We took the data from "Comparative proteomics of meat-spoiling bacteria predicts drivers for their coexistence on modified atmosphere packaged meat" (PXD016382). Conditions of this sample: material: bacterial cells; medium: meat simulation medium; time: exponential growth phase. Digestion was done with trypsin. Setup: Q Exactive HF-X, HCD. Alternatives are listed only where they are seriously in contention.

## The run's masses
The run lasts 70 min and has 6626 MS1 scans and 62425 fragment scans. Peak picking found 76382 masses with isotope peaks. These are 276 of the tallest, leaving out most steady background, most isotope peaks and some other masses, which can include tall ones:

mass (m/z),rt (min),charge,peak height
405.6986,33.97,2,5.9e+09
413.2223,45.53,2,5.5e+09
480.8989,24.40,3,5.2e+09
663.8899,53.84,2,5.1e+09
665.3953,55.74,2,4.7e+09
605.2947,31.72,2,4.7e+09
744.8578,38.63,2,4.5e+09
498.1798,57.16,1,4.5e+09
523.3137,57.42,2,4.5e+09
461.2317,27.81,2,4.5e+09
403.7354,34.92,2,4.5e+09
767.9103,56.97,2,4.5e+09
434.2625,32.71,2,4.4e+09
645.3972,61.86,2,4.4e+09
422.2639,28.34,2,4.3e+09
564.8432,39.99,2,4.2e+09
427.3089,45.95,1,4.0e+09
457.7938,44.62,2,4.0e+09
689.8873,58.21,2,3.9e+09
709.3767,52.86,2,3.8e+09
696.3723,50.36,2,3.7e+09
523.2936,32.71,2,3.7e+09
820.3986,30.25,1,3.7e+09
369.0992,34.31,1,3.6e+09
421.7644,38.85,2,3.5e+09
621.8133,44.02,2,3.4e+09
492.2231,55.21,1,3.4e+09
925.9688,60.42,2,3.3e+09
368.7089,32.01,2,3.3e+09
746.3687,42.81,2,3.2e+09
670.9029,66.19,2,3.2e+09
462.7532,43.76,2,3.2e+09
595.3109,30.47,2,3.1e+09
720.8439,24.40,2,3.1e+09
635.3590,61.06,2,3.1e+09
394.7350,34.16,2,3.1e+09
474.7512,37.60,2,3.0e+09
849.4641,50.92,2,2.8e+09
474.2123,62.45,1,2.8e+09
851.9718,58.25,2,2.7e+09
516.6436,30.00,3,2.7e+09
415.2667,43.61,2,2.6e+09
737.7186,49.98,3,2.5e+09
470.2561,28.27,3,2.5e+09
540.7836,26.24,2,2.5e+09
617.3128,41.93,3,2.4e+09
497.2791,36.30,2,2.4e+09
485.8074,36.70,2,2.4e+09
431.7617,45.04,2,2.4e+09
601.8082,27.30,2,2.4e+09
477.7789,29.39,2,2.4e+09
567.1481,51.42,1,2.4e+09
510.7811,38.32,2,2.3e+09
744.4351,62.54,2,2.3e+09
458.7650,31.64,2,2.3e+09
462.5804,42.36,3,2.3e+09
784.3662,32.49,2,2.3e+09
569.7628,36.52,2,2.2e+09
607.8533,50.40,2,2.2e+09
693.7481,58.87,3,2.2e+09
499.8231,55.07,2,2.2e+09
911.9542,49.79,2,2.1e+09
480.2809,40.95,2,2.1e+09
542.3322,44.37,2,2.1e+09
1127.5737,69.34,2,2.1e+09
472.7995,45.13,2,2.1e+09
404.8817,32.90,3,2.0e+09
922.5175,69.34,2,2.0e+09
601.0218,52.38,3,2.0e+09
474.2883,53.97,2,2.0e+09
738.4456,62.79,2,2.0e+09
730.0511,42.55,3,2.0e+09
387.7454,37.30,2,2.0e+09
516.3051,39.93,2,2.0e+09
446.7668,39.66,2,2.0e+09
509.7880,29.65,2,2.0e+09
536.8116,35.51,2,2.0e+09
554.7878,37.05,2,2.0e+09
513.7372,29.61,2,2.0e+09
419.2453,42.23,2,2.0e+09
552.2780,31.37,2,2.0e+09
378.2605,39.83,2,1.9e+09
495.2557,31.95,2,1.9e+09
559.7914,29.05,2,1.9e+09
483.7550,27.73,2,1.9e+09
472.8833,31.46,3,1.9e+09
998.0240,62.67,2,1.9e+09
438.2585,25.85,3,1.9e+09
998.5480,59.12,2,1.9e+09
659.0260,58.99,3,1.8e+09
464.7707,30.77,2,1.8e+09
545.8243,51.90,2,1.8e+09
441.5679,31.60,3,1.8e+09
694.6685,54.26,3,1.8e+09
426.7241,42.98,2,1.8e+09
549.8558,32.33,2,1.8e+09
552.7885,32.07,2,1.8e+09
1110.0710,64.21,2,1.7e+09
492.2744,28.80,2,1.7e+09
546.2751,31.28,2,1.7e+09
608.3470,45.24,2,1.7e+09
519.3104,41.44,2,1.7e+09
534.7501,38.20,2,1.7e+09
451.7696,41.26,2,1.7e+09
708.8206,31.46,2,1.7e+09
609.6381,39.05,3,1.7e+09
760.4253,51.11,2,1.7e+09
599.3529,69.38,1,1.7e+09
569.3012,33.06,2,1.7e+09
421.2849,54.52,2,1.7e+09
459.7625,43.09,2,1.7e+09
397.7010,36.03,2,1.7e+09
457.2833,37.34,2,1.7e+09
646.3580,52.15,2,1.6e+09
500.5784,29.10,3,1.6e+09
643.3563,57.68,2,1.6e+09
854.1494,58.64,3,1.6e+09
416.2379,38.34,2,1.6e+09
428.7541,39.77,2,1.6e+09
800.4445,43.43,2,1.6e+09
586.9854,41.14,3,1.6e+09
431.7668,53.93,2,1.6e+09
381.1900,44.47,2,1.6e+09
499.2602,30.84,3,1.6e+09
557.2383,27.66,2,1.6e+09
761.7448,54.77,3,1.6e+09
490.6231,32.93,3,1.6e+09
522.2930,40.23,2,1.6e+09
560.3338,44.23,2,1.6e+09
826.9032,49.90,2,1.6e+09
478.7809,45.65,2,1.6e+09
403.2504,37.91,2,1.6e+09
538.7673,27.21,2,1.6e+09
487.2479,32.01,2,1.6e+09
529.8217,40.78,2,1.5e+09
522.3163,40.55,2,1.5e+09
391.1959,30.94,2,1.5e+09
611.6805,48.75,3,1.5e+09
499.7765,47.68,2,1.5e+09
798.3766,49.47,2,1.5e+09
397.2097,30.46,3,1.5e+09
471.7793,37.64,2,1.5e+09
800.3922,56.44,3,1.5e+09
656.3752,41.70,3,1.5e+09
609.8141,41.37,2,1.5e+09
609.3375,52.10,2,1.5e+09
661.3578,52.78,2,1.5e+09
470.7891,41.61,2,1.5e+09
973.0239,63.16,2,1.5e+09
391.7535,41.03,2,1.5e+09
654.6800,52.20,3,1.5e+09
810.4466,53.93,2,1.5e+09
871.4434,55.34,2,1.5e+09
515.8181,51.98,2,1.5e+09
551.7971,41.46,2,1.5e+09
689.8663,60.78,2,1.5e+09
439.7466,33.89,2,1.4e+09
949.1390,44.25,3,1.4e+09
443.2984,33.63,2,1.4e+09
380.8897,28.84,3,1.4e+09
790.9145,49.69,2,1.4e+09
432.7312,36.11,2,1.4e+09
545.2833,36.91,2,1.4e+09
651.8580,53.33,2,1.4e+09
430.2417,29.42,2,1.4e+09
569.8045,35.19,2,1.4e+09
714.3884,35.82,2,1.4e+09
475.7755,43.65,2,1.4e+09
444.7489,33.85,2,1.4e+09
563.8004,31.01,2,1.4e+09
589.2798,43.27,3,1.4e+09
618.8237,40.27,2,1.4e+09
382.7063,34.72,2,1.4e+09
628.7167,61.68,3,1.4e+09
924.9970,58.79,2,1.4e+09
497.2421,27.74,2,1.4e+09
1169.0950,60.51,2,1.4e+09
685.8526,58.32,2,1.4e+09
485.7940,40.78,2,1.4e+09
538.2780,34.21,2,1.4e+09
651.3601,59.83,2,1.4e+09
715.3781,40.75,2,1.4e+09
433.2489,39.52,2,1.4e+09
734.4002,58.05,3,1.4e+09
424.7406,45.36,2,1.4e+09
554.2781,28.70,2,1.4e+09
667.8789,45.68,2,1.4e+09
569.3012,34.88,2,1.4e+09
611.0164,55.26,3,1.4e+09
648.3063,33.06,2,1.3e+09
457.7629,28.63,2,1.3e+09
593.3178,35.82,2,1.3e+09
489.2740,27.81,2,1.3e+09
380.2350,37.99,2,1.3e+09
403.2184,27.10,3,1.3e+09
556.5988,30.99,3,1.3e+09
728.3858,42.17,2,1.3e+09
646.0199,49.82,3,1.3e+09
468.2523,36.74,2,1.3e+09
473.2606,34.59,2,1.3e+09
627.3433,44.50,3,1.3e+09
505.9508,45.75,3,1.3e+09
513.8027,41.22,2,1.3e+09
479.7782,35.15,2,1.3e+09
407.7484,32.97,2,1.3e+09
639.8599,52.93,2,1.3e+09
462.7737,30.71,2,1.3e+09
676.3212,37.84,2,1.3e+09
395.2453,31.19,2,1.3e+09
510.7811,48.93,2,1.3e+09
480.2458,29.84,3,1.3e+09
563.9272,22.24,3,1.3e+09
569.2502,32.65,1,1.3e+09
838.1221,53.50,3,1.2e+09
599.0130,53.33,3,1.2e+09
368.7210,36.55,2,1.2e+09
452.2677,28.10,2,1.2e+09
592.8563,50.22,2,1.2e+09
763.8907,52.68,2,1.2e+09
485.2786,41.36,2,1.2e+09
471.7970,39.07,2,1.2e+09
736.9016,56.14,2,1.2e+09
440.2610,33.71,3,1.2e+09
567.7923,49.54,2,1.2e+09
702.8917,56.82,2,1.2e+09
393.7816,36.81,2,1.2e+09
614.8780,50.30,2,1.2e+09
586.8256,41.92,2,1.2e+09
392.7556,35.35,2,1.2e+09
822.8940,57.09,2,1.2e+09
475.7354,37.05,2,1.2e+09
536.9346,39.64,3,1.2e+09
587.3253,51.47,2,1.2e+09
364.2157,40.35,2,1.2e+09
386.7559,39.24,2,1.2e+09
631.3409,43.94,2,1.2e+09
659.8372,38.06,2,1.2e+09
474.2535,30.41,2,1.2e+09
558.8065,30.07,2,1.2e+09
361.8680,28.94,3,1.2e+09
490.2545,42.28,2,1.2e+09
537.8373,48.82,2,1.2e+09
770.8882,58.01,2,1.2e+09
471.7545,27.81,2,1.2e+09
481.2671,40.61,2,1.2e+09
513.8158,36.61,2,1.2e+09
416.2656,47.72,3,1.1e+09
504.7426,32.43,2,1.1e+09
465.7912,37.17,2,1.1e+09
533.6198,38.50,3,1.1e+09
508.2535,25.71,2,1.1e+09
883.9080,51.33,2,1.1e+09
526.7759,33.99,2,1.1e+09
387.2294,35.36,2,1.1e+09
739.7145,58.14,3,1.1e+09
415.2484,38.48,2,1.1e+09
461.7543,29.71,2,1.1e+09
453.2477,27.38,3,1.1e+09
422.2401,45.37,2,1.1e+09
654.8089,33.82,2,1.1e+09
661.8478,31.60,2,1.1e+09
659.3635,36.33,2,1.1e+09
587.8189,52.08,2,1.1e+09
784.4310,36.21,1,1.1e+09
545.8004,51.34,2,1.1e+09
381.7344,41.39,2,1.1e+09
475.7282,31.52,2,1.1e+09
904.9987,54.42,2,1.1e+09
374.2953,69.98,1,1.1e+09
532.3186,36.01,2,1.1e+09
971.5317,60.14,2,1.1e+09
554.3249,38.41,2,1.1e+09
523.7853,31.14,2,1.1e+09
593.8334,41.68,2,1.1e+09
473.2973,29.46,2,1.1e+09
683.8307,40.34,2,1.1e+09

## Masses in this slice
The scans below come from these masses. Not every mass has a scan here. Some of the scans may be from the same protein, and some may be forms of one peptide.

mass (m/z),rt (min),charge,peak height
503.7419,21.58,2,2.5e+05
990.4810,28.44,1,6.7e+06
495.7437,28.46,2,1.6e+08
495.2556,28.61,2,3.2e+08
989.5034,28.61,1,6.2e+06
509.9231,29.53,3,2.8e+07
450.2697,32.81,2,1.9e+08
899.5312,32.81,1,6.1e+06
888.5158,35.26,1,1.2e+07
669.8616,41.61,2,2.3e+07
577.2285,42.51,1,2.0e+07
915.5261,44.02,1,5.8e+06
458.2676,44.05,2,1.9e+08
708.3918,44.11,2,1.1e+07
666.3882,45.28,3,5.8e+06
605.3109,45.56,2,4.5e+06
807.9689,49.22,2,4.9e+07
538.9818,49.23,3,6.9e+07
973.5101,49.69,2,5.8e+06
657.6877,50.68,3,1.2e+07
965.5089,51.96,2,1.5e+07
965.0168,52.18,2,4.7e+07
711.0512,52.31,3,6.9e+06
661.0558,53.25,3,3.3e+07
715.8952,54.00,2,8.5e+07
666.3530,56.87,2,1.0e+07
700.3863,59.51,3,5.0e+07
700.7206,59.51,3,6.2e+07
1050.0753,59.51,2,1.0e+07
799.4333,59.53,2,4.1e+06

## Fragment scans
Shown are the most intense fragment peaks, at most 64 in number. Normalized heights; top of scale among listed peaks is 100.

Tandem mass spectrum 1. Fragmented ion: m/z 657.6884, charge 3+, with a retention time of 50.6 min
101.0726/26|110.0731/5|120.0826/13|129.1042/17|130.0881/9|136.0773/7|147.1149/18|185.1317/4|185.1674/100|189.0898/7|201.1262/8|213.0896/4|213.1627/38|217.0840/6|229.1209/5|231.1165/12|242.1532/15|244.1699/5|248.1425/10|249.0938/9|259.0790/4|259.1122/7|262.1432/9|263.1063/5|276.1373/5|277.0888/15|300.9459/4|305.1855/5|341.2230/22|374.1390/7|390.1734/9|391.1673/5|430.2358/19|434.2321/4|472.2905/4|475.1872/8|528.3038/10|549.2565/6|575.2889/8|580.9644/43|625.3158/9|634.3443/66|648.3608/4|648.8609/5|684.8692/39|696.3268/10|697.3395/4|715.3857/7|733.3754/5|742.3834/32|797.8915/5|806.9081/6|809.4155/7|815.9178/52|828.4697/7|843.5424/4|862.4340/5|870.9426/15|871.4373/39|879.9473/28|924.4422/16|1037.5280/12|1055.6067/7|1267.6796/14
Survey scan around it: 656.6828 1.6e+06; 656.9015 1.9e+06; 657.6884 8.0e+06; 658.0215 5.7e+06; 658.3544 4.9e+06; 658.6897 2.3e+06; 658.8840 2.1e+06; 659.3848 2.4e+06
Peptide: VIQFDTPDNILREPADK
Estimated probability: 0.99
Source protein: Quaternary amine transport ATP-binding protein (RAK27_17090, A0AAW9JUZ1)
Peak annotations:
101.07: imm Q
120.08: imm F
129.10: y1-H2O
130.09: y1-NH3
147.11: y1
185.17: a2
189.09: int(DT-CO)
213.09: int(PD)
213.16: b2
217.08: int(DT)
242.15: int(IQ)
248.14: int(QF-CO)
262.14: y2
263.11: int(FD)
276.14: int(QF)
341.22: b3
391.17: int(QFD)
430.24: y4
528.30: y9^2
634.34: y11^2
684.87: y12^2
715.39: y6
733.38: y13-H2O^2
742.38: y13^2
806.91: y14-H2O^2
815.92: y14^2
828.47: y7
870.94: y15-H2O^2
871.44: y15-NH3^2
879.95: y15^2
1055.61: y9
1267.68: y11

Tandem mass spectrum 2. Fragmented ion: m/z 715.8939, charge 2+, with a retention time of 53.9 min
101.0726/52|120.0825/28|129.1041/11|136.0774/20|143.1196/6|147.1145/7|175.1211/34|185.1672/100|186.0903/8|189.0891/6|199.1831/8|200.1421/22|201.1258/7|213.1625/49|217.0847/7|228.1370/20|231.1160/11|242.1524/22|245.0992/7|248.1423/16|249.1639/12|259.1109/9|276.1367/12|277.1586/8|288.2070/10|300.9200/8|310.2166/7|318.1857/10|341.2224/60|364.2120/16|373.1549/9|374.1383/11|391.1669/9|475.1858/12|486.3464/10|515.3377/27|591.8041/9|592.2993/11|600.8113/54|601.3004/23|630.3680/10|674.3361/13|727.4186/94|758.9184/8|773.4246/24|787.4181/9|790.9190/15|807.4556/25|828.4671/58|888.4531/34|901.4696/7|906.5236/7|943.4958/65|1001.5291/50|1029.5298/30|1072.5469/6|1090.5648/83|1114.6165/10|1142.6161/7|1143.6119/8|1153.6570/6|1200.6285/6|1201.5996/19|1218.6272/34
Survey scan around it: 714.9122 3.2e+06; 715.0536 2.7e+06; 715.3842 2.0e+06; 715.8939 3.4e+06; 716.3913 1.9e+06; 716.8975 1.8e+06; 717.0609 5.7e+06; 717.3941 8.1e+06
Compared with scan 1, this peptide measures about 540.27 Da lighter. Shared peaks include scan 1's b2 and b3. Moved by the same mass, divided by the ion's charge: scan 1's y6 to 175.12 (y1 here), y7 to 288.21 (y2 here), y9 to 515.34 (y4 here), y11 to 727.42 (y6 here), y11^2 to 364.21 (y6^2 here).
Peptide: VIQFDTPDNILR
Estimated probability: 0.99
Source protein: Quaternary amine transport ATP-binding protein (RAK27_17090, A0AAW9JUZ1)
Peak annotations:
101.07: imm Q
120.08: imm F
175.12: y1
185.17: a2
189.09: int(DT-CO)
200.14: int(NI-CO)
213.16: b2
217.08: int(DT)
228.14: int(NI)
242.15: int(IQ)
248.14: int(QF-CO)
276.14: int(QF)
288.21: y2
341.22: b3
364.21: y6^2
391.17: int(QFD)
515.34: y4
600.81: y10-H2O^2
601.30: y10-NH3^2
630.37: y5
727.42: y6
828.47: y7
943.50: y8
1072.55: y9-H2O
1090.56: y9
1201.60: y10-NH3
1218.63: y10
Probable co-eluting peptide: IRGESMINAGILDGDDVIVR [z=3] - y4 486.35, b6 674.34, y7 773.42, b7 787.42, y8 888.45, b8 901.47, b10 1029.53, y10 1114.62, b11 1142.62

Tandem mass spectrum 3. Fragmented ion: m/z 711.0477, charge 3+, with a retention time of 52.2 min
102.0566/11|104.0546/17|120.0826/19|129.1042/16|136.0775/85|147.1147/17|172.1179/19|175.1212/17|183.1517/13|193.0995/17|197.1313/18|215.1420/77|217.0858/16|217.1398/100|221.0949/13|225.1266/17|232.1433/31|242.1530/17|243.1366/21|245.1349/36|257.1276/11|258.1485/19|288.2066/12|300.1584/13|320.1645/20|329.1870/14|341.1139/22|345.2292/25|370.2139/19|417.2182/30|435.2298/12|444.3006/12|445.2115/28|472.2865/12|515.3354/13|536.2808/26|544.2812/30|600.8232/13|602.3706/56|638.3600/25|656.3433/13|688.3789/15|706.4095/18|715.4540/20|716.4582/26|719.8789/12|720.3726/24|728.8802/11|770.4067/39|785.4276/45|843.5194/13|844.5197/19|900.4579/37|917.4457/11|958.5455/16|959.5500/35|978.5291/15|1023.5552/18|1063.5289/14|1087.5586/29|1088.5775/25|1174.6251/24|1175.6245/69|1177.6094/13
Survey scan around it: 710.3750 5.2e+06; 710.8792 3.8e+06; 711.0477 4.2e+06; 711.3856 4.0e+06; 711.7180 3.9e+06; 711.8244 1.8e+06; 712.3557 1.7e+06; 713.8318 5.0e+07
Peptide: EIGYVIQQIGLM(ox)PHM(ox)TIR
Estimated probability: 0.99
Source protein: Quaternary amine transport ATP-binding protein (RAK27_17090, A0AAW9JUZ1)
Peak annotations:
102.06: a1
104.05: imm M
136.08: imm Y
175.12: y1
215.14: a2
225.13: b2-H2O
243.14: b2
288.21: y2
300.16: b3
320.16: int(GYV)
370.21: int(IQQ)
445.21: b4-H2O
544.28: y9^2
600.82: y10^2
656.34: y11-NH3^2
706.41: y6-CH4SO
719.88: y12-H2O^2
720.37: y12-NH3^2
728.88: y12^2
770.41: y6
785.43: y13^2
917.45: y7
1023.56: y9-CH4SO
1087.56: y9
Probable co-eluting peptide: TGVALTLVEPYEK [z=2] - y1 147.11, b3 258.15, b4 329.19, y4 536.28, y8 978.53

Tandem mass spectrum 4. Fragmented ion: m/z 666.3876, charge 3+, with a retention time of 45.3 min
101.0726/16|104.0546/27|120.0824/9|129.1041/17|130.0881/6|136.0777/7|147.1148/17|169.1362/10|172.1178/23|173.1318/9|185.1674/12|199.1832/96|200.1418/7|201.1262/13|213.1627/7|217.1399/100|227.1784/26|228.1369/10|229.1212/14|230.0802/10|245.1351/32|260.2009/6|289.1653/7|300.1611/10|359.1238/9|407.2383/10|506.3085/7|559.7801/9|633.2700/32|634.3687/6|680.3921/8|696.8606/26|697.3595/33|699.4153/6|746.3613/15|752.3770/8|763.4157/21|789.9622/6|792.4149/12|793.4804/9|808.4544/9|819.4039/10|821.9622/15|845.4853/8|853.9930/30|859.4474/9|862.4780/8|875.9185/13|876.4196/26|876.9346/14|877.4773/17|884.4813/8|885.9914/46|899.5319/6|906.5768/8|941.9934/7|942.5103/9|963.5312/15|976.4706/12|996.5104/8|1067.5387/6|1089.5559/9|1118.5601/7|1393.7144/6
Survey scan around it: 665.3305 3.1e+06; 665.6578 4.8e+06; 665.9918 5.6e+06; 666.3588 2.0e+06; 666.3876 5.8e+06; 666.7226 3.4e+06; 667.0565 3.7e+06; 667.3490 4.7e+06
Peptide: LIQARPNIQTVEQVM(ox)LK
Estimated probability: 0.99
Source protein: Quaternary amine transport ATP-binding protein (RAK27_17090, A0AAW9JUZ1)
Peak annotations:
101.07: imm Q
104.05: imm M
129.10: y1-H2O
130.09: y1-NH3
147.11: y1
199.18: a2
227.18: b2
260.20: y2
407.24: y3
506.31: y4
634.37: y5
699.42: y6-CH4SO
763.42: y6
789.96: y14-CH4SO^2
793.48: b7
821.96: y14^2
853.99: y15-CH4SO^2
862.48: y7
877.48: y15-NH3^2
885.99: y15^2
899.53: y8-CH4SO
963.53: y8

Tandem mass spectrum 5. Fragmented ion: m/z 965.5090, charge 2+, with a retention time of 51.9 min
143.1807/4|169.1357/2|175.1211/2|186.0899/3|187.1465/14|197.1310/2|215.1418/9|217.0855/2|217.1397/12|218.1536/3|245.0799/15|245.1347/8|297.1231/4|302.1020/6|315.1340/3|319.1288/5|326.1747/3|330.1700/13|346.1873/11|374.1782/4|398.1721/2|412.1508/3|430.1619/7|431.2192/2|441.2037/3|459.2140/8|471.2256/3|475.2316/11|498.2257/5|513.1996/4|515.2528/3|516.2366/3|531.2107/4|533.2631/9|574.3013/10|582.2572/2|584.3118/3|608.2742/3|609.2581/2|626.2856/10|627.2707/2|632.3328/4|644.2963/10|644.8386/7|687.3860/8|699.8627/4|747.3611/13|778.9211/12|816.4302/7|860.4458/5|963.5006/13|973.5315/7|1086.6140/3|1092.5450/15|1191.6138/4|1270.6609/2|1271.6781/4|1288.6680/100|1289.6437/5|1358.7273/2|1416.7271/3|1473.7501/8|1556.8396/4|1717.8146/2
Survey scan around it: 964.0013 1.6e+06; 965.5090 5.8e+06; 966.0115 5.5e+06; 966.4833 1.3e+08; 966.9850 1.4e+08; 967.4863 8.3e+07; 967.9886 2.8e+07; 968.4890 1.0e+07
Peptide: MIEPTSGQILIN(deam)GEDIAK
Estimated probability: 0.98
Source protein: Quaternary amine transport ATP-binding protein (RAK27_17090, A0AAW9JUZ1)
Peak annotations:
217.14: a2
218.15: y2
245.13: b2
346.19: a3
374.18: b3
632.33: y6
747.36: y7
778.92: y15^2
860.45: y8
973.53: y9
1086.61: y10
1358.73: y13
1556.84: y15

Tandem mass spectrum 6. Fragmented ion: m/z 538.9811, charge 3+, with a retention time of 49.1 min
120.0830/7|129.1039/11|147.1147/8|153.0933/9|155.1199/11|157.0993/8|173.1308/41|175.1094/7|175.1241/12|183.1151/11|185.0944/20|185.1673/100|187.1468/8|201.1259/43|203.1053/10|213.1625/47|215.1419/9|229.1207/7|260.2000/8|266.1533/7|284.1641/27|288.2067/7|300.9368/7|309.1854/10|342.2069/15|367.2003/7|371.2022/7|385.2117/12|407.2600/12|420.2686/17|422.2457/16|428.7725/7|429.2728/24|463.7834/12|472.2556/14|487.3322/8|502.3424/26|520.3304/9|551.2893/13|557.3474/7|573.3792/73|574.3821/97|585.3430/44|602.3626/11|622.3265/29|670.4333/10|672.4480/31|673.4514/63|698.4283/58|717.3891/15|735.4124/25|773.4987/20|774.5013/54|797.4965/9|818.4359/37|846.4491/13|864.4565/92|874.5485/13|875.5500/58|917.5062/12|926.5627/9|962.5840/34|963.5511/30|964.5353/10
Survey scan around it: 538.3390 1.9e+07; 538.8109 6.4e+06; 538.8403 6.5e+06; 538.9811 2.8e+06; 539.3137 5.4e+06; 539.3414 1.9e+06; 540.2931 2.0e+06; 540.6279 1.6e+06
Peptide: RVDTLLVTDDAGVLK
Estimated probability: 0.99
Source protein: Quaternary amine transport ATP-binding protein (RAK27_17090, A0AAW9JUZ1)
Peak annotations:
129.10: y1-H2O
147.11: y1
260.20: y2
472.26: b4
487.33: y5
557.35: a5
585.34: b5
602.36: y6
670.43: a6
698.43: b6
717.39: y7
797.50: b7
818.44: y8
917.51: y9
Probable co-eluting peptide: LSTTVATILR [z=2] - b2 201.13, y2 288.21, y4 502.34, y5 573.38, y6 672.45, y7 773.50, y8 874.55

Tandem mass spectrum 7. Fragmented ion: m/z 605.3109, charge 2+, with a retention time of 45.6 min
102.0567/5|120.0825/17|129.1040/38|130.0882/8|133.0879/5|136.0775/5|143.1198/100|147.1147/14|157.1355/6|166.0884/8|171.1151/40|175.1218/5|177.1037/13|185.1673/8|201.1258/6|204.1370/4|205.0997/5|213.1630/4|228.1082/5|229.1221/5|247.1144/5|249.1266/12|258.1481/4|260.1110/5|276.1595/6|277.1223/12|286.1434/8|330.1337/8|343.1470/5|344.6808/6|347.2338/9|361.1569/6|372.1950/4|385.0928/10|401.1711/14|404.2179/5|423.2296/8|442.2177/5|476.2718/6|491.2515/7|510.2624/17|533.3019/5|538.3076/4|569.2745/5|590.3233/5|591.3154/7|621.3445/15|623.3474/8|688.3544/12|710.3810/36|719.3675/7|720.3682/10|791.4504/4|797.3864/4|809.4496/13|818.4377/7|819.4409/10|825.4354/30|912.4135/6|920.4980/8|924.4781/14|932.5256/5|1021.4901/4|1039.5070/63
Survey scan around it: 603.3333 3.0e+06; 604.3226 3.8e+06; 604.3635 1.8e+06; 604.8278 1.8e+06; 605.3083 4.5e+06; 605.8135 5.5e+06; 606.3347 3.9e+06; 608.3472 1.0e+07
Peptide: AVDDVSLSFEK
Estimated probability: 0.99
Source protein: Quaternary amine transport ATP-binding protein (RAK27_17090, A0AAW9JUZ1)
Peak annotations:
102.06: imm E
120.08: imm F
129.10: y1-H2O
130.09: y1-NH3
143.12: a2
147.11: y1
171.12: b2
201.13: int(SL)
249.13: int(FE-CO)
258.15: a3
276.16: y2
277.12: int(FE)
286.14: b3
330.13: int(VDD)
401.17: b4
423.23: y3
510.26: y4
623.35: y5
710.38: y6
809.45: y7
924.48: y8
1021.49: y9-H2O
1039.51: y9
Probable co-eluting peptide: RPGEEVENLTPDIMGR [z=3] - y1 175.12, y4 476.27, b5 569.27, y6 688.35, b7 797.39

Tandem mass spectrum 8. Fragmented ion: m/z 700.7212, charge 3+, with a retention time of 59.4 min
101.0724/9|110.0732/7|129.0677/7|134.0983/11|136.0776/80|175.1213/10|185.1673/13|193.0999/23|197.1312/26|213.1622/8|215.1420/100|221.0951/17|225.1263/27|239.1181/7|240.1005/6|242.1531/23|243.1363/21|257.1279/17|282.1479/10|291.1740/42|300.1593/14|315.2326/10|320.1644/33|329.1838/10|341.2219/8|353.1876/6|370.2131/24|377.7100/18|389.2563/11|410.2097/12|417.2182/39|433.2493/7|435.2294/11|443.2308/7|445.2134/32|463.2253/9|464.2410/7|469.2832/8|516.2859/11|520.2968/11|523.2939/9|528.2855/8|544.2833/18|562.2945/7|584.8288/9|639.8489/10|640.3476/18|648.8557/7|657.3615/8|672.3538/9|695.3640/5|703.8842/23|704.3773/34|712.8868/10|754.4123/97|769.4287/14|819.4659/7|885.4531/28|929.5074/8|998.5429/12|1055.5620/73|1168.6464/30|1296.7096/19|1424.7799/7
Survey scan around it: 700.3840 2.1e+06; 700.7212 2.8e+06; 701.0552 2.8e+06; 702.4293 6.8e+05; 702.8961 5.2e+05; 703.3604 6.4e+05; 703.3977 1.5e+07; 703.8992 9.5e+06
Peptide: EIGYVIQQIGLMPHMTIR at M+1
Estimated probability: 0.99
Source protein: Quaternary amine transport ATP-binding protein (RAK27_17090, A0AAW9JUZ1)
Peak annotations:
101.07: imm Q
110.07: imm H
136.08: imm Y
175.12: y1
185.17: int(VI-CO)
193.10: int(GY-CO)
213.16: int(VI)
215.14: a2
221.10: int(GY)
225.13: b2-H2O
242.15: int(IQ)
243.14: b2
257.13: int(QQ)
282.15: b3-H2O
300.16: b3
320.16: int(GYV)
329.18: y5^2
341.22: int(VIQ)
370.21: int(IQQ)
377.71: y6^2
389.26: y3
433.25: int(IGYV)
435.23: a4
443.23: y7^2
445.21: b4-H2O
463.23: b4
469.28: int(VIQQ)
520.30: y4
528.29: y9^2
544.28: b5-H2O
562.29: b5
584.83: y10^2
639.85: y11-H2O^2
640.35: y11-NH3^2
648.86: y11^2
657.36: y5
703.88: y12-H2O^2
704.38: y12-NH3^2
712.89: y12^2
754.41: y6
769.43: y13^2
885.45: y7
998.54: y8
1055.56: y9
1168.65: y10
1296.71: y11
1424.78: b13-H2O

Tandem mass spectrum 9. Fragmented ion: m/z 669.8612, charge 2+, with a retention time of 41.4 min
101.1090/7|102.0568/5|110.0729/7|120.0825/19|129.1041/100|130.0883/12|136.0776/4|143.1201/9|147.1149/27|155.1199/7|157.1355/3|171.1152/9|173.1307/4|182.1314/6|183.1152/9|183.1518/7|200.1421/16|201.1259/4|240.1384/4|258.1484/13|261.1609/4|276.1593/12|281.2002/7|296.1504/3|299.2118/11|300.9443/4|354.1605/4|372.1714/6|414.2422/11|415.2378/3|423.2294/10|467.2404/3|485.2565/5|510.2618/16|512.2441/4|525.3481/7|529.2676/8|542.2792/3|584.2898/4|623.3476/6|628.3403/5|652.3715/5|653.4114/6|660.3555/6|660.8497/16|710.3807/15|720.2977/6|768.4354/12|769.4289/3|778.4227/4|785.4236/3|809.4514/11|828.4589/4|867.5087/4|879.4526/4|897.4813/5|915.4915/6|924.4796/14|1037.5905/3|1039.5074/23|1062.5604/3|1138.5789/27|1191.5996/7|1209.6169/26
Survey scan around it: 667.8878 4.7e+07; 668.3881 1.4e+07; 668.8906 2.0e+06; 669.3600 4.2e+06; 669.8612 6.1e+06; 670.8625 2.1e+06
Peptide: KAVDDVSLSFEK at M+1
Estimated probability: 0.99
Source protein: Quaternary amine transport ATP-binding protein (RAK27_17090, A0AAW9JUZ1)
Peak annotations:
101.11: a1
102.06: imm E
120.08: imm F
129.10: y1-H2O
130.09: y1-NH3
143.12: int(AV-CO)
147.11: y1
171.12: int(AV)
173.13: int(SL-CO)
182.13: b2-H2O
183.12: b2-NH3
200.14: b2
201.13: int(SL)
258.15: y2-H2O
276.16: y2
281.20: b3-H2O
299.21: b3
414.24: b4
423.23: y3
510.26: y4
512.24: b5-NH3
529.27: b5
623.35: y5
628.34: b6
660.36: parent-H2O^2
660.85: parent-NH3^2
710.38: y6
809.45: y7
828.46: b8
897.48: b9-H2O
915.49: b9
924.48: y8
1039.51: y9
1062.56: b10
1138.58: y10
1191.60: b11
1209.62: y11

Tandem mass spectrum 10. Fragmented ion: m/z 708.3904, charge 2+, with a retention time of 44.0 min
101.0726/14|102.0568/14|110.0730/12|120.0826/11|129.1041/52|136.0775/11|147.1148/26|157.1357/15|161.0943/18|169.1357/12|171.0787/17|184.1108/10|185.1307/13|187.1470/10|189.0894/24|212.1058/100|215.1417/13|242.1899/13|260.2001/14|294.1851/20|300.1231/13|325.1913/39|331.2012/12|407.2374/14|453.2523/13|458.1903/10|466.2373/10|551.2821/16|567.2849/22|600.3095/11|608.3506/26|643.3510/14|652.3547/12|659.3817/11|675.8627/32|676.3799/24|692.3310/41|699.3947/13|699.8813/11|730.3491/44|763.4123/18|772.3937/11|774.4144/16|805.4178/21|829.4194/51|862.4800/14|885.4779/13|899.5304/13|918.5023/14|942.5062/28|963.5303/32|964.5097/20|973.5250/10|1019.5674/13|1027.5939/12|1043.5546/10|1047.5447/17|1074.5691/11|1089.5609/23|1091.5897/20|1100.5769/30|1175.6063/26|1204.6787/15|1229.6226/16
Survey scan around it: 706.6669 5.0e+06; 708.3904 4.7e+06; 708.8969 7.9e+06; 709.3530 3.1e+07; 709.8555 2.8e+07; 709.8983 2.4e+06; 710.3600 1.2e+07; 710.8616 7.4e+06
Against scan 4, this peptide measures about 581.37 Da lighter. The peaks in common include that scan's y1, y2, y3, y6, y7 and y8. Shifted by that mass: scan 4's b7 to 212.11 (b2 here).
Peptide: PNIQTVEQVM(ox)LK
Estimated probability: 0.99
Source protein: Quaternary amine transport ATP-binding protein (RAK27_17090, A0AAW9JUZ1)
Peak annotations:
101.07: imm Q
102.06: imm E
129.10: y1-H2O
147.11: y1
184.11: a2
212.11: b2
242.19: y2-H2O
260.20: y2
325.19: b3
407.24: y3
453.25: b4
699.88: parent-NH3^2
763.41: y6
862.48: y7
899.53: y8-CH4SO
963.53: y8
1027.59: y9-CH4SO
1074.57: y9-NH3
1091.59: y9
1204.68: y10

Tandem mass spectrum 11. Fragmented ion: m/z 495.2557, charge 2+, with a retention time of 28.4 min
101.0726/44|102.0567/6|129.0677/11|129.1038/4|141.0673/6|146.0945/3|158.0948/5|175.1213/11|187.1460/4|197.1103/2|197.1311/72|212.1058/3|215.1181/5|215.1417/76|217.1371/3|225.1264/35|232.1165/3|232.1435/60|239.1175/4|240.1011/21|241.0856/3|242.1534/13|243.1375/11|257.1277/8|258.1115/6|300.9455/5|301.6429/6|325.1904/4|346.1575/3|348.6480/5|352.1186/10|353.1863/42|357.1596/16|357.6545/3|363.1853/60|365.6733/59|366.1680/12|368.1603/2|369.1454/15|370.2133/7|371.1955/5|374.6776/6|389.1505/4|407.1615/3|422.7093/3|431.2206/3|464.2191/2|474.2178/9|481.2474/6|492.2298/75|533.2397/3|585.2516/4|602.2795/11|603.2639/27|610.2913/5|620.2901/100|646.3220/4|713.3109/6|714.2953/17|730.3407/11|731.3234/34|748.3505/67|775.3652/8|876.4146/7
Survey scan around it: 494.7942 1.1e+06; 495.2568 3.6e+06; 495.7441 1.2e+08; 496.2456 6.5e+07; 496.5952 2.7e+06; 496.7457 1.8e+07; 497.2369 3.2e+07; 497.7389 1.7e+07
Peptide: QLQQEMGR
Estimated probability: 0.90
Source protein: a variant or close relative of Quaternary amine transport ATP-binding protein (RAK27_17090, A0AAW9JUZ1)
Peak annotations:
101.07: a1
102.06: imm E
158.09: y1-NH3
175.12: y1
215.12: y2-NH3
225.13: b2-NH3
232.14: y2
240.10: int(QE-H2O)
242.15: b2
257.13: int(QQ)
258.11: int(QE)
301.64: y5-H2O^2
346.16: y3-NH3
353.19: b3-NH3
363.19: y3
365.67: y6-H2O^2
366.17: y6-NH3^2
370.21: b3
374.68: y6^2
422.71: y7-NH3^2
431.22: y7^2
474.22: y4-H2O
481.25: b4-NH3
492.23: y4
602.28: y5-H2O
603.26: y5-NH3
610.29: b5-NH3
620.29: y5
730.34: y6-H2O
731.32: y6-NH3
748.35: y6

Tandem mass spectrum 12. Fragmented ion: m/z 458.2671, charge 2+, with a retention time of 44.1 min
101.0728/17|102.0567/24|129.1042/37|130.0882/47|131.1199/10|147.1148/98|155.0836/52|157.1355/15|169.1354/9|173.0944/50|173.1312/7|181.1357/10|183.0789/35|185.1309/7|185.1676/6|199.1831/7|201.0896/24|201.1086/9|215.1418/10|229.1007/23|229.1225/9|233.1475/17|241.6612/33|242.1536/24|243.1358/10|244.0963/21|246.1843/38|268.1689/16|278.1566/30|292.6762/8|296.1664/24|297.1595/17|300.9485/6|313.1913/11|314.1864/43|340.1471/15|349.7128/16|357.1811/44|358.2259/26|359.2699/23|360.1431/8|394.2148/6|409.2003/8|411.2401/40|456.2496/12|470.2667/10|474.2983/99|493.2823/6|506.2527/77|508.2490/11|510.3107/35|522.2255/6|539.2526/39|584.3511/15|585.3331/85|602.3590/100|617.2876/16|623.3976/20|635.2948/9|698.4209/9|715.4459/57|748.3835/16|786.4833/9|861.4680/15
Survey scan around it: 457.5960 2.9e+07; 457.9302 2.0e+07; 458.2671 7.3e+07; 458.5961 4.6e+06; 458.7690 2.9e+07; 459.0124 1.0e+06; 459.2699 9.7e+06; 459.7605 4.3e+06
Peptide: EALQDLVK
Estimated probability: 0.99
Source protein: Quaternary amine transport ATP-binding protein (RAK27_17090, A0AAW9JUZ1)
Peak annotations:
101.07: imm Q
102.06: a1
129.10: y1-H2O
130.09: y1-NH3
147.11: y1
157.14: int(AL-CO)
173.09: a2
183.08: b2-H2O
185.13: int(AL)
201.09: b2
229.12: int(DL)
242.15: int(LQ)
244.10: int(QD)
246.18: y2
292.68: y5-H2O^2
296.17: b3-H2O
313.19: int(ALQ)
349.71: y6-NH3^2
357.18: int(LQD)
358.23: y6^2
359.27: y3
456.25: int(QDLV)
470.27: int(LQDL)
474.30: y4
539.25: b5-H2O
584.35: y5-H2O
585.33: y5-NH3
602.36: y5
698.42: y6-NH3
715.45: y6
786.48: y7
Probable co-eluting peptide: KANPVILEPMMK [z=3] - y2 278.16, b3 314.19, y3 409.20, b4 411.24, y4 506.25, b5 510.31, b6 623.40, y5 635.29, y6 748.38, y7 861.47

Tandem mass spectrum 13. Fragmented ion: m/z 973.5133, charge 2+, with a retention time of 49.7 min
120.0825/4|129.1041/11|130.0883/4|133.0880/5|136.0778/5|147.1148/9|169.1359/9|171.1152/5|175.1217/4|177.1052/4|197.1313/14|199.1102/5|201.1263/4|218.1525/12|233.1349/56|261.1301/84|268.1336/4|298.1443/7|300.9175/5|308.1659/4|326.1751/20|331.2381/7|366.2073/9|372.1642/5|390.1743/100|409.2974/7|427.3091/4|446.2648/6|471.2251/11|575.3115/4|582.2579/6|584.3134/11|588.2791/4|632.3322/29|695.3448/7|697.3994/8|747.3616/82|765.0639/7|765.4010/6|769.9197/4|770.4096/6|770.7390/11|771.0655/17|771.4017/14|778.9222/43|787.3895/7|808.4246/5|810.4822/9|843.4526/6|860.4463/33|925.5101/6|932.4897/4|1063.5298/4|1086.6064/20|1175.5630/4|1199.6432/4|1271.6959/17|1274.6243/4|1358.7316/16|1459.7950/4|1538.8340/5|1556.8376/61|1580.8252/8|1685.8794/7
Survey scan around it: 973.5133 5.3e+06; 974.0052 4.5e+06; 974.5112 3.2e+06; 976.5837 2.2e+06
Against scan 5, the neutral mass is about 16.01 Da heavier. Recurring here: that scan's y2, y6, y7, y8, y13, y15 and y15^2.
Peptide: M(ox)IEPTSGQILIN(deam)GEDIAK
Estimated probability: 0.99
Source protein: Quaternary amine transport ATP-binding protein (RAK27_17090, A0AAW9JUZ1)
Peak annotations:
129.10: y1-H2O
130.09: y1-NH3
147.11: y1
171.12: int(PT-CO)
197.13: b2-CH4SO
199.11: int(PT)
201.13: y2-NH3
218.15: y2
233.13: a2
261.13: b2
326.18: b3-CH4SO
331.24: y3
372.16: b3-H2O
390.17: b3
446.26: y4
471.23: int(PTSGQ)
575.31: y5
584.31: int(PTSGQI)
588.28: b5
632.33: y6
747.36: y7
769.92: y15-H2O^2
770.41: y15-NH3^2
778.92: y15^2
860.45: y8
1199.64: b11
1271.70: y12
1358.73: y13
1538.83: y15-H2O
1556.84: y15
1685.88: y16

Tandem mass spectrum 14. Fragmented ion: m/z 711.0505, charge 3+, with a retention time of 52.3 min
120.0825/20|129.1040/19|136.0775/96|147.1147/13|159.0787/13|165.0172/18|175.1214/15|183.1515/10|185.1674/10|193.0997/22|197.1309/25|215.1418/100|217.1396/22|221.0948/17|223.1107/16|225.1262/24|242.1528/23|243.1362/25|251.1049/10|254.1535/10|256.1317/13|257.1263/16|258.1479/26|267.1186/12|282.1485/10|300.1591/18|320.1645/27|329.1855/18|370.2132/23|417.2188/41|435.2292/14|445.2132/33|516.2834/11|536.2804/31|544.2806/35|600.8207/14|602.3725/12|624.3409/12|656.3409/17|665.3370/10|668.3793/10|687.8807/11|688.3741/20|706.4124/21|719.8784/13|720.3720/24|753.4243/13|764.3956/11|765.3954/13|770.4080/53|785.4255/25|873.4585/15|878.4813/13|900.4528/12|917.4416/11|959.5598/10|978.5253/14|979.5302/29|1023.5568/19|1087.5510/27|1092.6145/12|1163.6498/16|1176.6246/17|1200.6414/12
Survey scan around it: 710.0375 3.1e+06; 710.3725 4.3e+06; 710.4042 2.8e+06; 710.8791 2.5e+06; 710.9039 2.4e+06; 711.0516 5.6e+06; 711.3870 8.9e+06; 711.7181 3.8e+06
The same precursor as scan 3 and at about the same time. The peaks in common include that scan's b3, y1, y6, y7, y9, y9^2, y10^2 and y13^2.
Peptide: EIGYVIQQIGLM(ox)PHM(ox)TIR
Estimated probability: 0.99
Source protein: Quaternary amine transport ATP-binding protein (RAK27_17090, A0AAW9JUZ1)
Peak annotations:
136.08: imm Y
175.12: y1
193.10: int(GY-CO)
215.14: a2
221.09: int(GY)
225.13: b2-H2O
242.15: int(IQ)
243.14: b2
257.13: int(QQ)
282.15: b3-H2O
300.16: b3
320.16: int(GYV)
370.21: int(IQQ)
445.21: b4-H2O
544.28: y9^2
600.82: y10^2
656.34: y11-NH3^2
706.41: y6-CH4SO
719.88: y12-H2O^2
720.37: y12-NH3^2
753.42: y13-CH4SO^2
770.41: y6
785.43: y13^2
917.44: y7
1023.56: y9-CH4SO
1087.55: y9
1200.64: y10
Probable co-eluting peptide: TGVALTLVEPYEK [z=2] - y1 147.11, b2 159.08, b3 258.15, b4 329.19, y4 536.28, y6 764.40, y8 978.53

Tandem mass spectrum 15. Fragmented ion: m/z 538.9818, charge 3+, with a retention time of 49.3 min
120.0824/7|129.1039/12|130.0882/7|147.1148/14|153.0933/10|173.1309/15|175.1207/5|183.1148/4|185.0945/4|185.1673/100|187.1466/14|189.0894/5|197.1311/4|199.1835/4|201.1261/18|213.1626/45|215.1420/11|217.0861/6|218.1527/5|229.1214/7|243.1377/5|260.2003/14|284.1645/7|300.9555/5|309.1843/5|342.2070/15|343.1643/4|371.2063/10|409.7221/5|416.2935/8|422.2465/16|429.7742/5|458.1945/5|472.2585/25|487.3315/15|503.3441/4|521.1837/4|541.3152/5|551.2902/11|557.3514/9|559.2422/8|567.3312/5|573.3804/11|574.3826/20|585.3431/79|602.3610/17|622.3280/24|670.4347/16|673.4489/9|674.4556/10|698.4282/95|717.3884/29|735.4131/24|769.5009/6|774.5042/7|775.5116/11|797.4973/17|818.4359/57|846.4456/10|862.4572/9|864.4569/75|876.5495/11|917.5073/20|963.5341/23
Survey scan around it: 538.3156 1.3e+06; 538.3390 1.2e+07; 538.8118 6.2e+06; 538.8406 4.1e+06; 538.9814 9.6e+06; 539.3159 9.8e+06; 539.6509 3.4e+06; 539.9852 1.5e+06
Same precursor as scan 6 and at about the same time. The peaks in common include that scan's b7, y1, y2, y5, y6, y7, y8 and y9.
Peptide: RVDTLLVTDDAGVLK
Estimated probability: 0.99
Source protein: Quaternary amine transport ATP-binding protein (RAK27_17090, A0AAW9JUZ1)
Peak annotations:
120.08: b2-NH3^2
129.10: y1-H2O
130.09: y1-NH3
147.11: y1
260.20: y2
343.16: int(DAGV)
371.21: b3
409.72: y8^2
416.29: y4
472.26: b4
487.33: y5
557.35: a5
567.33: b5-H2O
585.34: b5
602.36: y6
670.43: a6
698.43: b6
717.39: y7
769.50: a7
797.50: b7
818.44: y8
917.51: y9
Probable co-eluting peptide: IVELAEGFAK [z=2] - b2 213.16, y2 218.15, b3 342.21, y4 422.25, y5 551.29, y6 622.33, y7 735.41, y8 864.46, y9 963.53

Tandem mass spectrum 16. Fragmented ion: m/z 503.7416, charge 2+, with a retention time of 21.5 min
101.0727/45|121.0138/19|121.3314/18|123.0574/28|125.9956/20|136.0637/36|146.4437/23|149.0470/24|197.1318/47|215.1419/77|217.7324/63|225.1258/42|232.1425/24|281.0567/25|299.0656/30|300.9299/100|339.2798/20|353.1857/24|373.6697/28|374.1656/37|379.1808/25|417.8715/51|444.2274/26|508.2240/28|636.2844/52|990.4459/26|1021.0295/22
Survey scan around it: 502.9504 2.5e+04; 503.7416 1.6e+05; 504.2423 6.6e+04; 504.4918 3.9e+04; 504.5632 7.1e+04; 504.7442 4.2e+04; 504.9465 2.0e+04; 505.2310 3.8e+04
Peptide: ELQQEM(ox)GR
Estimated probability: 0.99
Source protein: Quaternary amine transport ATP-binding protein (RAK27_17090, A0AAW9JUZ1)
Peak annotations:
215.14: a2
225.13: b2-H2O
232.14: y2
353.19: b3-H2O
373.67: y6-H2O^2
374.17: y6-NH3^2
379.18: y3
508.22: y4
636.28: y5

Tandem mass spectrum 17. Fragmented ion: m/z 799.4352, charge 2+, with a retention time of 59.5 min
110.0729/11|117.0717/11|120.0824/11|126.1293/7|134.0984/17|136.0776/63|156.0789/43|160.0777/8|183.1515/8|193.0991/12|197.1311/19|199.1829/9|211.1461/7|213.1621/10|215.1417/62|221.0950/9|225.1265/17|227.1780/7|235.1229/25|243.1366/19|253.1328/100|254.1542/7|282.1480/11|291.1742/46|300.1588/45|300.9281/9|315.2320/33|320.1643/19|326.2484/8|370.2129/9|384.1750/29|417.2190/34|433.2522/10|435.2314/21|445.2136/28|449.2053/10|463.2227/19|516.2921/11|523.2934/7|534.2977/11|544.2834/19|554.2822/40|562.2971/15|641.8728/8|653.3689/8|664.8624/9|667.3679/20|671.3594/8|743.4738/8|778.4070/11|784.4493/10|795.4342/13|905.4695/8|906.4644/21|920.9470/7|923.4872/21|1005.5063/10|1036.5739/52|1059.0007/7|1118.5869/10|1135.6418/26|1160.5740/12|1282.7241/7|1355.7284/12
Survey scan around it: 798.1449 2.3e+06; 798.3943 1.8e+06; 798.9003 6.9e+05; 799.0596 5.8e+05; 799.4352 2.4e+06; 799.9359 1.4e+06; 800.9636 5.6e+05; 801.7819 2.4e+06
Relative to scan 3, this peptide measures about 533.27 Da lighter. Shared peaks include that scan's b2 and b3. Shifted by that mass: scan 3's y7 to 384.18 (y3 here), y9 to 554.28 (y5 here).
Peptide: EIGYVIQQIGLMPH
Estimated probability: 0.99
Source protein: Quaternary amine transport ATP-binding protein (RAK27_17090, A0AAW9JUZ1)
Peak annotations:
110.07: imm H
136.08: imm Y
156.08: y1
193.10: int(GY-CO)
213.16: int(VI)
215.14: a2
221.10: int(GY)
225.13: b2-H2O
235.12: y2-H2O
243.14: b2
253.13: y2
282.15: b3-H2O
300.16: b3
320.16: int(GYV)
370.21: int(IQQ)
384.18: y3
433.25: int(IGYV)
435.23: a4
445.21: b4-H2O
463.22: b4
534.30: a5
544.28: b5-H2O
554.28: y5
562.30: b5
667.37: y6
778.41: y7-NH3
795.43: y7
906.46: y8-NH3
923.49: y8
1036.57: y9
1135.64: y10
1355.73: y12

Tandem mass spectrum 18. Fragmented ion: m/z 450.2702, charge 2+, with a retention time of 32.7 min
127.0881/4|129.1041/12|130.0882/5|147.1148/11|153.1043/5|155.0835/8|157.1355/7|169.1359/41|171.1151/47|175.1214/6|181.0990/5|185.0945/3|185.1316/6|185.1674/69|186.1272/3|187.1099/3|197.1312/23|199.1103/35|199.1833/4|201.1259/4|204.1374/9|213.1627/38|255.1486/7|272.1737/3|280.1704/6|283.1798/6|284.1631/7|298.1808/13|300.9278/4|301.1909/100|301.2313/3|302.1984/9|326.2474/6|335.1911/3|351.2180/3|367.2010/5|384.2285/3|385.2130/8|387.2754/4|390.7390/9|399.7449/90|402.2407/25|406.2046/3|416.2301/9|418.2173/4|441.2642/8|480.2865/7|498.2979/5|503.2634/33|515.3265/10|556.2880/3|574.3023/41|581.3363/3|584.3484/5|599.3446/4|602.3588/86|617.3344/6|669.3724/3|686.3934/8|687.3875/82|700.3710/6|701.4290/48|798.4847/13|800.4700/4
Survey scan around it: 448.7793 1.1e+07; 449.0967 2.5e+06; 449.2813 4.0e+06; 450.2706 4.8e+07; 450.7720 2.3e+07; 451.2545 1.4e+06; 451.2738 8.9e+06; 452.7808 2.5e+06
Peptide: TPVSITPGK
Estimated probability: 0.99
Source protein: Quaternary amine transport ATP-binding protein (RAK27_17090, A0AAW9JUZ1)
Peak annotations:
127.09: int(PG-CO)
129.10: y1-H2O
130.09: y1-NH3
147.11: y1
155.08: int(PG)
169.14: int(PV-CO)
171.12: a2
181.10: b2-H2O
186.13: y2-H2O
187.11: y2-NH3
197.13: int(PV)
199.11: b2
201.13: int(SI)
204.14: y2
280.17: b3-H2O
283.18: y3-H2O
284.16: y3-NH3
298.18: b3
301.19: y3
351.22: y7^2
367.20: b4-H2O
384.23: y4-H2O
385.21: b4
390.74: y8-H2O^2
399.74: y8^2
402.24: y4
441.26: parent-H2O^2
480.29: b5-H2O
498.30: b5
515.33: y5
581.34: b6-H2O
584.35: y6-H2O
599.34: b6
602.36: y6
701.43: y7
798.48: y8
Probable co-eluting peptide: VILASGSPR [z=2] - y1 175.12, b2 213.16, y2 272.17, b3 326.25, y4 416.23, y5 503.26, y6 574.30, y7 687.39, y8 800.47

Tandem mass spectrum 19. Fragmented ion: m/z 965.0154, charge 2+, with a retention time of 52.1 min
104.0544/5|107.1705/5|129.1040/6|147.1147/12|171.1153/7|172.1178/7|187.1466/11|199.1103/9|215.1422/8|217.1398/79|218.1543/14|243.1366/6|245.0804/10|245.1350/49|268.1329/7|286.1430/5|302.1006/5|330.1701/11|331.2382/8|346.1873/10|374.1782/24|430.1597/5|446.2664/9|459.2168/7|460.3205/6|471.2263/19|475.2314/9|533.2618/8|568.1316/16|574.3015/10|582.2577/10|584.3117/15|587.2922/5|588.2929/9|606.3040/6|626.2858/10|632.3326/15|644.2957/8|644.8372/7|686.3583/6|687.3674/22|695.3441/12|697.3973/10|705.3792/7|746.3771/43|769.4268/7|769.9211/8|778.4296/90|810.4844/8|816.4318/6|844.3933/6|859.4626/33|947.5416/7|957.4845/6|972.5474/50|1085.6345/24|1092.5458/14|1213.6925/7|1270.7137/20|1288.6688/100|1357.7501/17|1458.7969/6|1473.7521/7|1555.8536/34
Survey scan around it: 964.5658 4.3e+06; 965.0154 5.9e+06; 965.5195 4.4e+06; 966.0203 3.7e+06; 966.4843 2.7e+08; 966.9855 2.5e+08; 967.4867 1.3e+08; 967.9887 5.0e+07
Compared with scan 5, the neutral mass is about 0.99 Da lighter. The peaks in common include that scan's b2, b3, y2 and y6. Shifted by that mass: scan 5's y7 to 746.38, y8 to 859.46, y9 to 972.55, y10 to 1085.63, y13 to 1357.75.
Peptide: MIEPTSGQILINGEDIAK
Estimated probability: 0.99
Source protein: Quaternary amine transport ATP-binding protein (RAK27_17090, A0AAW9JUZ1)
Peak annotations:
104.05: imm M
129.10: y1-H2O
147.11: y1
171.12: int(PT-CO)
199.11: int(PT)
215.14: int(IE-CO)
217.14: a2
218.15: y2
243.14: int(IE)
245.08: int(ED)
245.14: b2
268.13: int(PTS-H2O)
286.14: int(PTS)
302.10: int(GED)
331.24: y3
346.19: a3
374.18: b3
446.27: y4
471.23: int(PTSGQ)
584.31: int(PTSGQI)
632.33: y6
746.38: y7
769.43: y15-H2O^2
769.92: y15-NH3^2
778.43: y15^2
844.39: b8
859.46: y8
957.48: b9
972.55: y9
1085.63: y10
1213.69: y11
1270.71: y12
1357.75: y13
1458.80: y14
1555.85: y15

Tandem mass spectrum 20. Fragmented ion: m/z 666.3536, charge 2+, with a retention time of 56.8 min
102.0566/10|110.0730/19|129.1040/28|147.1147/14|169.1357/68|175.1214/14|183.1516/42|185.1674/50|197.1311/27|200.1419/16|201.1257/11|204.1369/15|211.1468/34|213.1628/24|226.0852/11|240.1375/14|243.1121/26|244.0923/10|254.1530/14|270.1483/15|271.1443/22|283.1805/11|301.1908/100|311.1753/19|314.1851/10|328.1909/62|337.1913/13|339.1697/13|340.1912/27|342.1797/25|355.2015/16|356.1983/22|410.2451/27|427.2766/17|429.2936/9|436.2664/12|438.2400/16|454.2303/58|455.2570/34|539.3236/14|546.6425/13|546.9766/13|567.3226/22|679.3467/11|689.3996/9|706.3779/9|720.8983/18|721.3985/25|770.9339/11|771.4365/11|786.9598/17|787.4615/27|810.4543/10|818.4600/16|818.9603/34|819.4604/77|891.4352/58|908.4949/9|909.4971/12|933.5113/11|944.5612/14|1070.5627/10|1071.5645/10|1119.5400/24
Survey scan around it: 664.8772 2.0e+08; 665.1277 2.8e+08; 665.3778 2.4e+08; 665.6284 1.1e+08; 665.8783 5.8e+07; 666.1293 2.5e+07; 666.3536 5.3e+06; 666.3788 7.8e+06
Peptide: LVDLPDEFLDR
Estimated probability: 0.99
Source protein: Quaternary amine transport ATP-binding protein (RAK27_17090, A0AAW9JUZ1)
Peak annotations:
102.06: imm E
175.12: y1
185.17: a2
213.16: b2
328.19: b3
679.35: y5
891.44: y7
1119.54: y9
Probable co-eluting peptide: VGNALPLENIPVGTVIHNIEM(ox)KPGK [z=4] - y1 147.11, y2 204.14, b3 271.14, y3 301.19, b4 342.18, y7 818.46, b9 908.49

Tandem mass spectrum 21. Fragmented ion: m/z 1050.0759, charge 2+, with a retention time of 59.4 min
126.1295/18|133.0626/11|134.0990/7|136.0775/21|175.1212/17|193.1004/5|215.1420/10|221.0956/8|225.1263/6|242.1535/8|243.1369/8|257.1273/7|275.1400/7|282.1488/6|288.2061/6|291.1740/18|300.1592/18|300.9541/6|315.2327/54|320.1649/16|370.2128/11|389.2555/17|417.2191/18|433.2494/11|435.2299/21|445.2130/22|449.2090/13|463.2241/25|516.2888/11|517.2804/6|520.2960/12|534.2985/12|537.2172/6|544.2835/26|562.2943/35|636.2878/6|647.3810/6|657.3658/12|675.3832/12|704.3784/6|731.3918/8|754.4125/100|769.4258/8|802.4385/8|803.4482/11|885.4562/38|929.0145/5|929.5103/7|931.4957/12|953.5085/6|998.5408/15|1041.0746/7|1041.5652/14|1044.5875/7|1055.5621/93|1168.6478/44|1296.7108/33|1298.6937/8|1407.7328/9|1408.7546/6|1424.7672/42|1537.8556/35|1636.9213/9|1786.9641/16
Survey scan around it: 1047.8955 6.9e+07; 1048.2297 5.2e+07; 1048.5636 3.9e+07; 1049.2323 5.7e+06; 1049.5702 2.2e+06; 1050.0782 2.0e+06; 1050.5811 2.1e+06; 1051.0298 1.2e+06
Against scan 3, this peptide measures about 31.98 Da lighter. The peaks in common include that scan's b2, b3, y1 and y2. Moved by the same mass, divided by the ion's charge: that scan's y7 to 885.46, y9 to 1055.56, y13^2 to 769.43.
Peptide: EIGYVIQQIGLMPHMTIR
Estimated probability: 0.99
Source protein: Quaternary amine transport ATP-binding protein (RAK27_17090, A0AAW9JUZ1)
Peak annotations:
136.08: imm Y
175.12: y1
193.10: int(GY-CO)
215.14: a2
221.10: int(GY)
225.13: b2-H2O
242.15: int(IQ)
243.14: b2
257.13: int(QQ)
282.15: b3-H2O
288.21: y2
300.16: b3
320.16: int(GYV)
370.21: int(IQQ)
389.26: y3
433.25: int(IGYV)
435.23: a4
445.21: b4-H2O
463.22: b4
520.30: y4
534.30: a5
544.28: b5-H2O
562.29: b5
647.38: a6
657.37: b6-H2O
675.38: b6
704.38: y12-NH3^2
754.41: y6
769.43: y13^2
885.46: y7
929.01: y16^2
929.51: y16^2 M+1
931.50: b8
998.54: y8
1041.07: parent-H2O^2
1041.57: parent-NH3^2
1044.59: b9
1055.56: y9
1168.65: y10
1296.71: y11
1407.73: y12-NH3
1424.77: y12
1537.86: y13
1636.92: y14

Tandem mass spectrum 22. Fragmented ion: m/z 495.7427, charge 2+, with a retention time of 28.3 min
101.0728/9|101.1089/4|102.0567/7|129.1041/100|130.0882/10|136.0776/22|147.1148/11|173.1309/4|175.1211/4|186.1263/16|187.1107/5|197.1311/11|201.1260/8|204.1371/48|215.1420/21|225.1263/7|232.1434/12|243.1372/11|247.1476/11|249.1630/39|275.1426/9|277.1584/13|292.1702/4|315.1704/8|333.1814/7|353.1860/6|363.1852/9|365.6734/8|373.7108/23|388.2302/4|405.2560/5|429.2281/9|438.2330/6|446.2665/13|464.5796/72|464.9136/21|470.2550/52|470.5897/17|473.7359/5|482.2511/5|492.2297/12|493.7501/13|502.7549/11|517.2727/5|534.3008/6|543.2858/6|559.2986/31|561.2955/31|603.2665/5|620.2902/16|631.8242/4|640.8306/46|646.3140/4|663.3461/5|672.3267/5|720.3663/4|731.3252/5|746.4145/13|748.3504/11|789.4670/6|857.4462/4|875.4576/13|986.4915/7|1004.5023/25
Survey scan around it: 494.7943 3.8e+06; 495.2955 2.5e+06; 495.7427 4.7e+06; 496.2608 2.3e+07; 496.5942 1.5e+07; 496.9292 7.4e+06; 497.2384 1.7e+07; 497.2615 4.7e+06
Compared with scan 16, this peptide measures about 16.00 Da lighter. Recurring here: scan 16's y2. Shifted by that mass: scan 16's y3 to 363.19, y4 to 492.23, y5 to 620.29.
Peptide: ELQQEMGR
Estimated probability: 0.90
Source protein: Quaternary amine transport ATP-binding protein (RAK27_17090, A0AAW9JUZ1)
Peak annotations:
101.07: imm Q
102.06: a1
175.12: y1
215.14: a2
225.13: b2-H2O
232.14: y2
243.14: b2
353.19: b3-H2O
363.19: y3
365.67: y6-H2O^2
492.23: y4
603.27: y5-NH3
620.29: y5
731.33: y6-NH3
748.35: y6

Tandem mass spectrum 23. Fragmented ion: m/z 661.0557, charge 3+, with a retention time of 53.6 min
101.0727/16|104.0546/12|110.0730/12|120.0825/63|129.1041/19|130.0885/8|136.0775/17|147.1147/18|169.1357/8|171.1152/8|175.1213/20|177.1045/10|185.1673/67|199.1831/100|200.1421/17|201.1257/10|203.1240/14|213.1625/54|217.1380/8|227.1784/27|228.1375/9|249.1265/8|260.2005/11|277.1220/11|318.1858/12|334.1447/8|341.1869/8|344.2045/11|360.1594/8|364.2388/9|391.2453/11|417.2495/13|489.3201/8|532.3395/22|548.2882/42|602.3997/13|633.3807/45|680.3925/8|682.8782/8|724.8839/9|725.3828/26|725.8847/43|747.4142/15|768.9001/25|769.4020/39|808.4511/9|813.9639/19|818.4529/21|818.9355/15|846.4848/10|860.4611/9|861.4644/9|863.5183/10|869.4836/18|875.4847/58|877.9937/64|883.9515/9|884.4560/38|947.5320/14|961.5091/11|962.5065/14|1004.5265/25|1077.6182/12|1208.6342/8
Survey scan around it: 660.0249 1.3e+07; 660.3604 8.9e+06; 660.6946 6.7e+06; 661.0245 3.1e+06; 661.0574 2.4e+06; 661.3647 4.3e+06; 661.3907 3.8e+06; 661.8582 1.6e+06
Against scan 4, this peptide measures about 16.00 Da lighter. The peaks in common include that scan's b2, y1 and y2. Moved by the same mass, divided by the ion's charge: that scan's y3 to 391.25, y6 to 747.41, y7 to 846.48, y8 to 947.53, y14^2 to 813.96.
Peptide: LIQARPNIQTVEQVMLK
Estimated probability: 0.90
Source protein: Quaternary amine transport ATP-binding protein (RAK27_17090, A0AAW9JUZ1)
Peak annotations:
101.07: imm Q
104.05: imm M
129.10: y1-H2O
130.09: y1-NH3
147.11: y1
199.18: a2
227.18: b2
260.20: y2
391.25: y3
747.41: y6
813.96: y14^2
846.48: y7
869.48: y15-NH3^2
877.99: y15^2
947.53: y8
Probable co-eluting peptide: VLMVSPFDKTSLQDIER [z=3] - y1 175.12, b2 213.16, b3 344.20, y3 417.25, y7 860.46, y8 961.51

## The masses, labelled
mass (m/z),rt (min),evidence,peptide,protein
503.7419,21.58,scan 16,ELQQEM(ox)GR,Quaternary amine transport ATP-binding protein (A0AAW9JUZ1)
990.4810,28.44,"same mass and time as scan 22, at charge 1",ELQQEMGR,Quaternary amine transport ATP-binding protein (A0AAW9JUZ1)
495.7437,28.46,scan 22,ELQQEMGR,Quaternary amine transport ATP-binding protein (A0AAW9JUZ1)
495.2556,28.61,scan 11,QLQQEMGR,a variant or close relative of Quaternary amine transport ATP-binding protein (A0AAW9JUZ1)
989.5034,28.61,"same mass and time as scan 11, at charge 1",QLQQEMGR,a variant or close relative of Quaternary amine transport ATP-binding protein (A0AAW9JUZ1)
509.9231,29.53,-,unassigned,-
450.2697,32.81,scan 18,TPVSITPGK,Quaternary amine transport ATP-binding protein (A0AAW9JUZ1)
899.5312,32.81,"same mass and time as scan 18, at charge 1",TPVSITPGK,Quaternary amine transport ATP-binding protein (A0AAW9JUZ1)
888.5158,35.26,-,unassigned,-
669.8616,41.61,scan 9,KAVDDVSLSFEK at M+1,Quaternary amine transport ATP-binding protein (A0AAW9JUZ1)
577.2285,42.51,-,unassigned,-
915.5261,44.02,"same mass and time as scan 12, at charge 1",EALQDLVK,Quaternary amine transport ATP-binding protein (A0AAW9JUZ1)
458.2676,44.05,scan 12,EALQDLVK,Quaternary amine transport ATP-binding protein (A0AAW9JUZ1)
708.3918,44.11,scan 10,PNIQTVEQVM(ox)LK,Quaternary amine transport ATP-binding protein (A0AAW9JUZ1)
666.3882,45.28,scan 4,LIQARPNIQTVEQVM(ox)LK,Quaternary amine transport ATP-binding protein (A0AAW9JUZ1)
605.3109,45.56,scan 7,AVDDVSLSFEK,Quaternary amine transport ATP-binding protein (A0AAW9JUZ1)
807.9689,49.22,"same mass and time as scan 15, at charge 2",RVDTLLVTDDAGVLK,Quaternary amine transport ATP-binding protein (A0AAW9JUZ1)
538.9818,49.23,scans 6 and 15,RVDTLLVTDDAGVLK,Quaternary amine transport ATP-binding protein (A0AAW9JUZ1)
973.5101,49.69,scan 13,M(ox)IEPTSGQILIN(deam)GEDIAK,Quaternary amine transport ATP-binding protein (A0AAW9JUZ1)
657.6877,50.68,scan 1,VIQFDTPDNILREPADK,Quaternary amine transport ATP-binding protein (A0AAW9JUZ1)
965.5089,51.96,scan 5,MIEPTSGQILIN(deam)GEDIAK,Quaternary amine transport ATP-binding protein (A0AAW9JUZ1)
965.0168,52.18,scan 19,MIEPTSGQILINGEDIAK,Quaternary amine transport ATP-binding protein (A0AAW9JUZ1)
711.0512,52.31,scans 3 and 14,EIGYVIQQIGLM(ox)PHM(ox)TIR,Quaternary amine transport ATP-binding protein (A0AAW9JUZ1)
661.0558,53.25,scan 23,LIQARPNIQTVEQVMLK,Quaternary amine transport ATP-binding protein (A0AAW9JUZ1)
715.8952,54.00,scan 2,VIQFDTPDNILR,Quaternary amine transport ATP-binding protein (A0AAW9JUZ1)
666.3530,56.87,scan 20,LVDLPDEFLDR,Quaternary amine transport ATP-binding protein (A0AAW9JUZ1)
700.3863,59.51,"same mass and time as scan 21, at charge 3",EIGYVIQQIGLMPHMTIR,Quaternary amine transport ATP-binding protein (A0AAW9JUZ1)
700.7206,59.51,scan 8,EIGYVIQQIGLMPHMTIR at M+1,Quaternary amine transport ATP-binding protein (A0AAW9JUZ1)
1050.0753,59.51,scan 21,EIGYVIQQIGLMPHMTIR,Quaternary amine transport ATP-binding protein (A0AAW9JUZ1)
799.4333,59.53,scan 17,EIGYVIQQIGLMPH,Quaternary amine transport ATP-binding protein (A0AAW9JUZ1)

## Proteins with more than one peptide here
- Scans 1, 2, 3, 4, 5, 6, 7, 8, 9, 10, 11, 12, 13, 14, 15, 16, 17, 18, 19, 20, 21, 22 and 23: 15 peptides of Quaternary amine transport ATP-binding protein (RAK27_17090, A0AAW9JUZ1) or of its close relatives.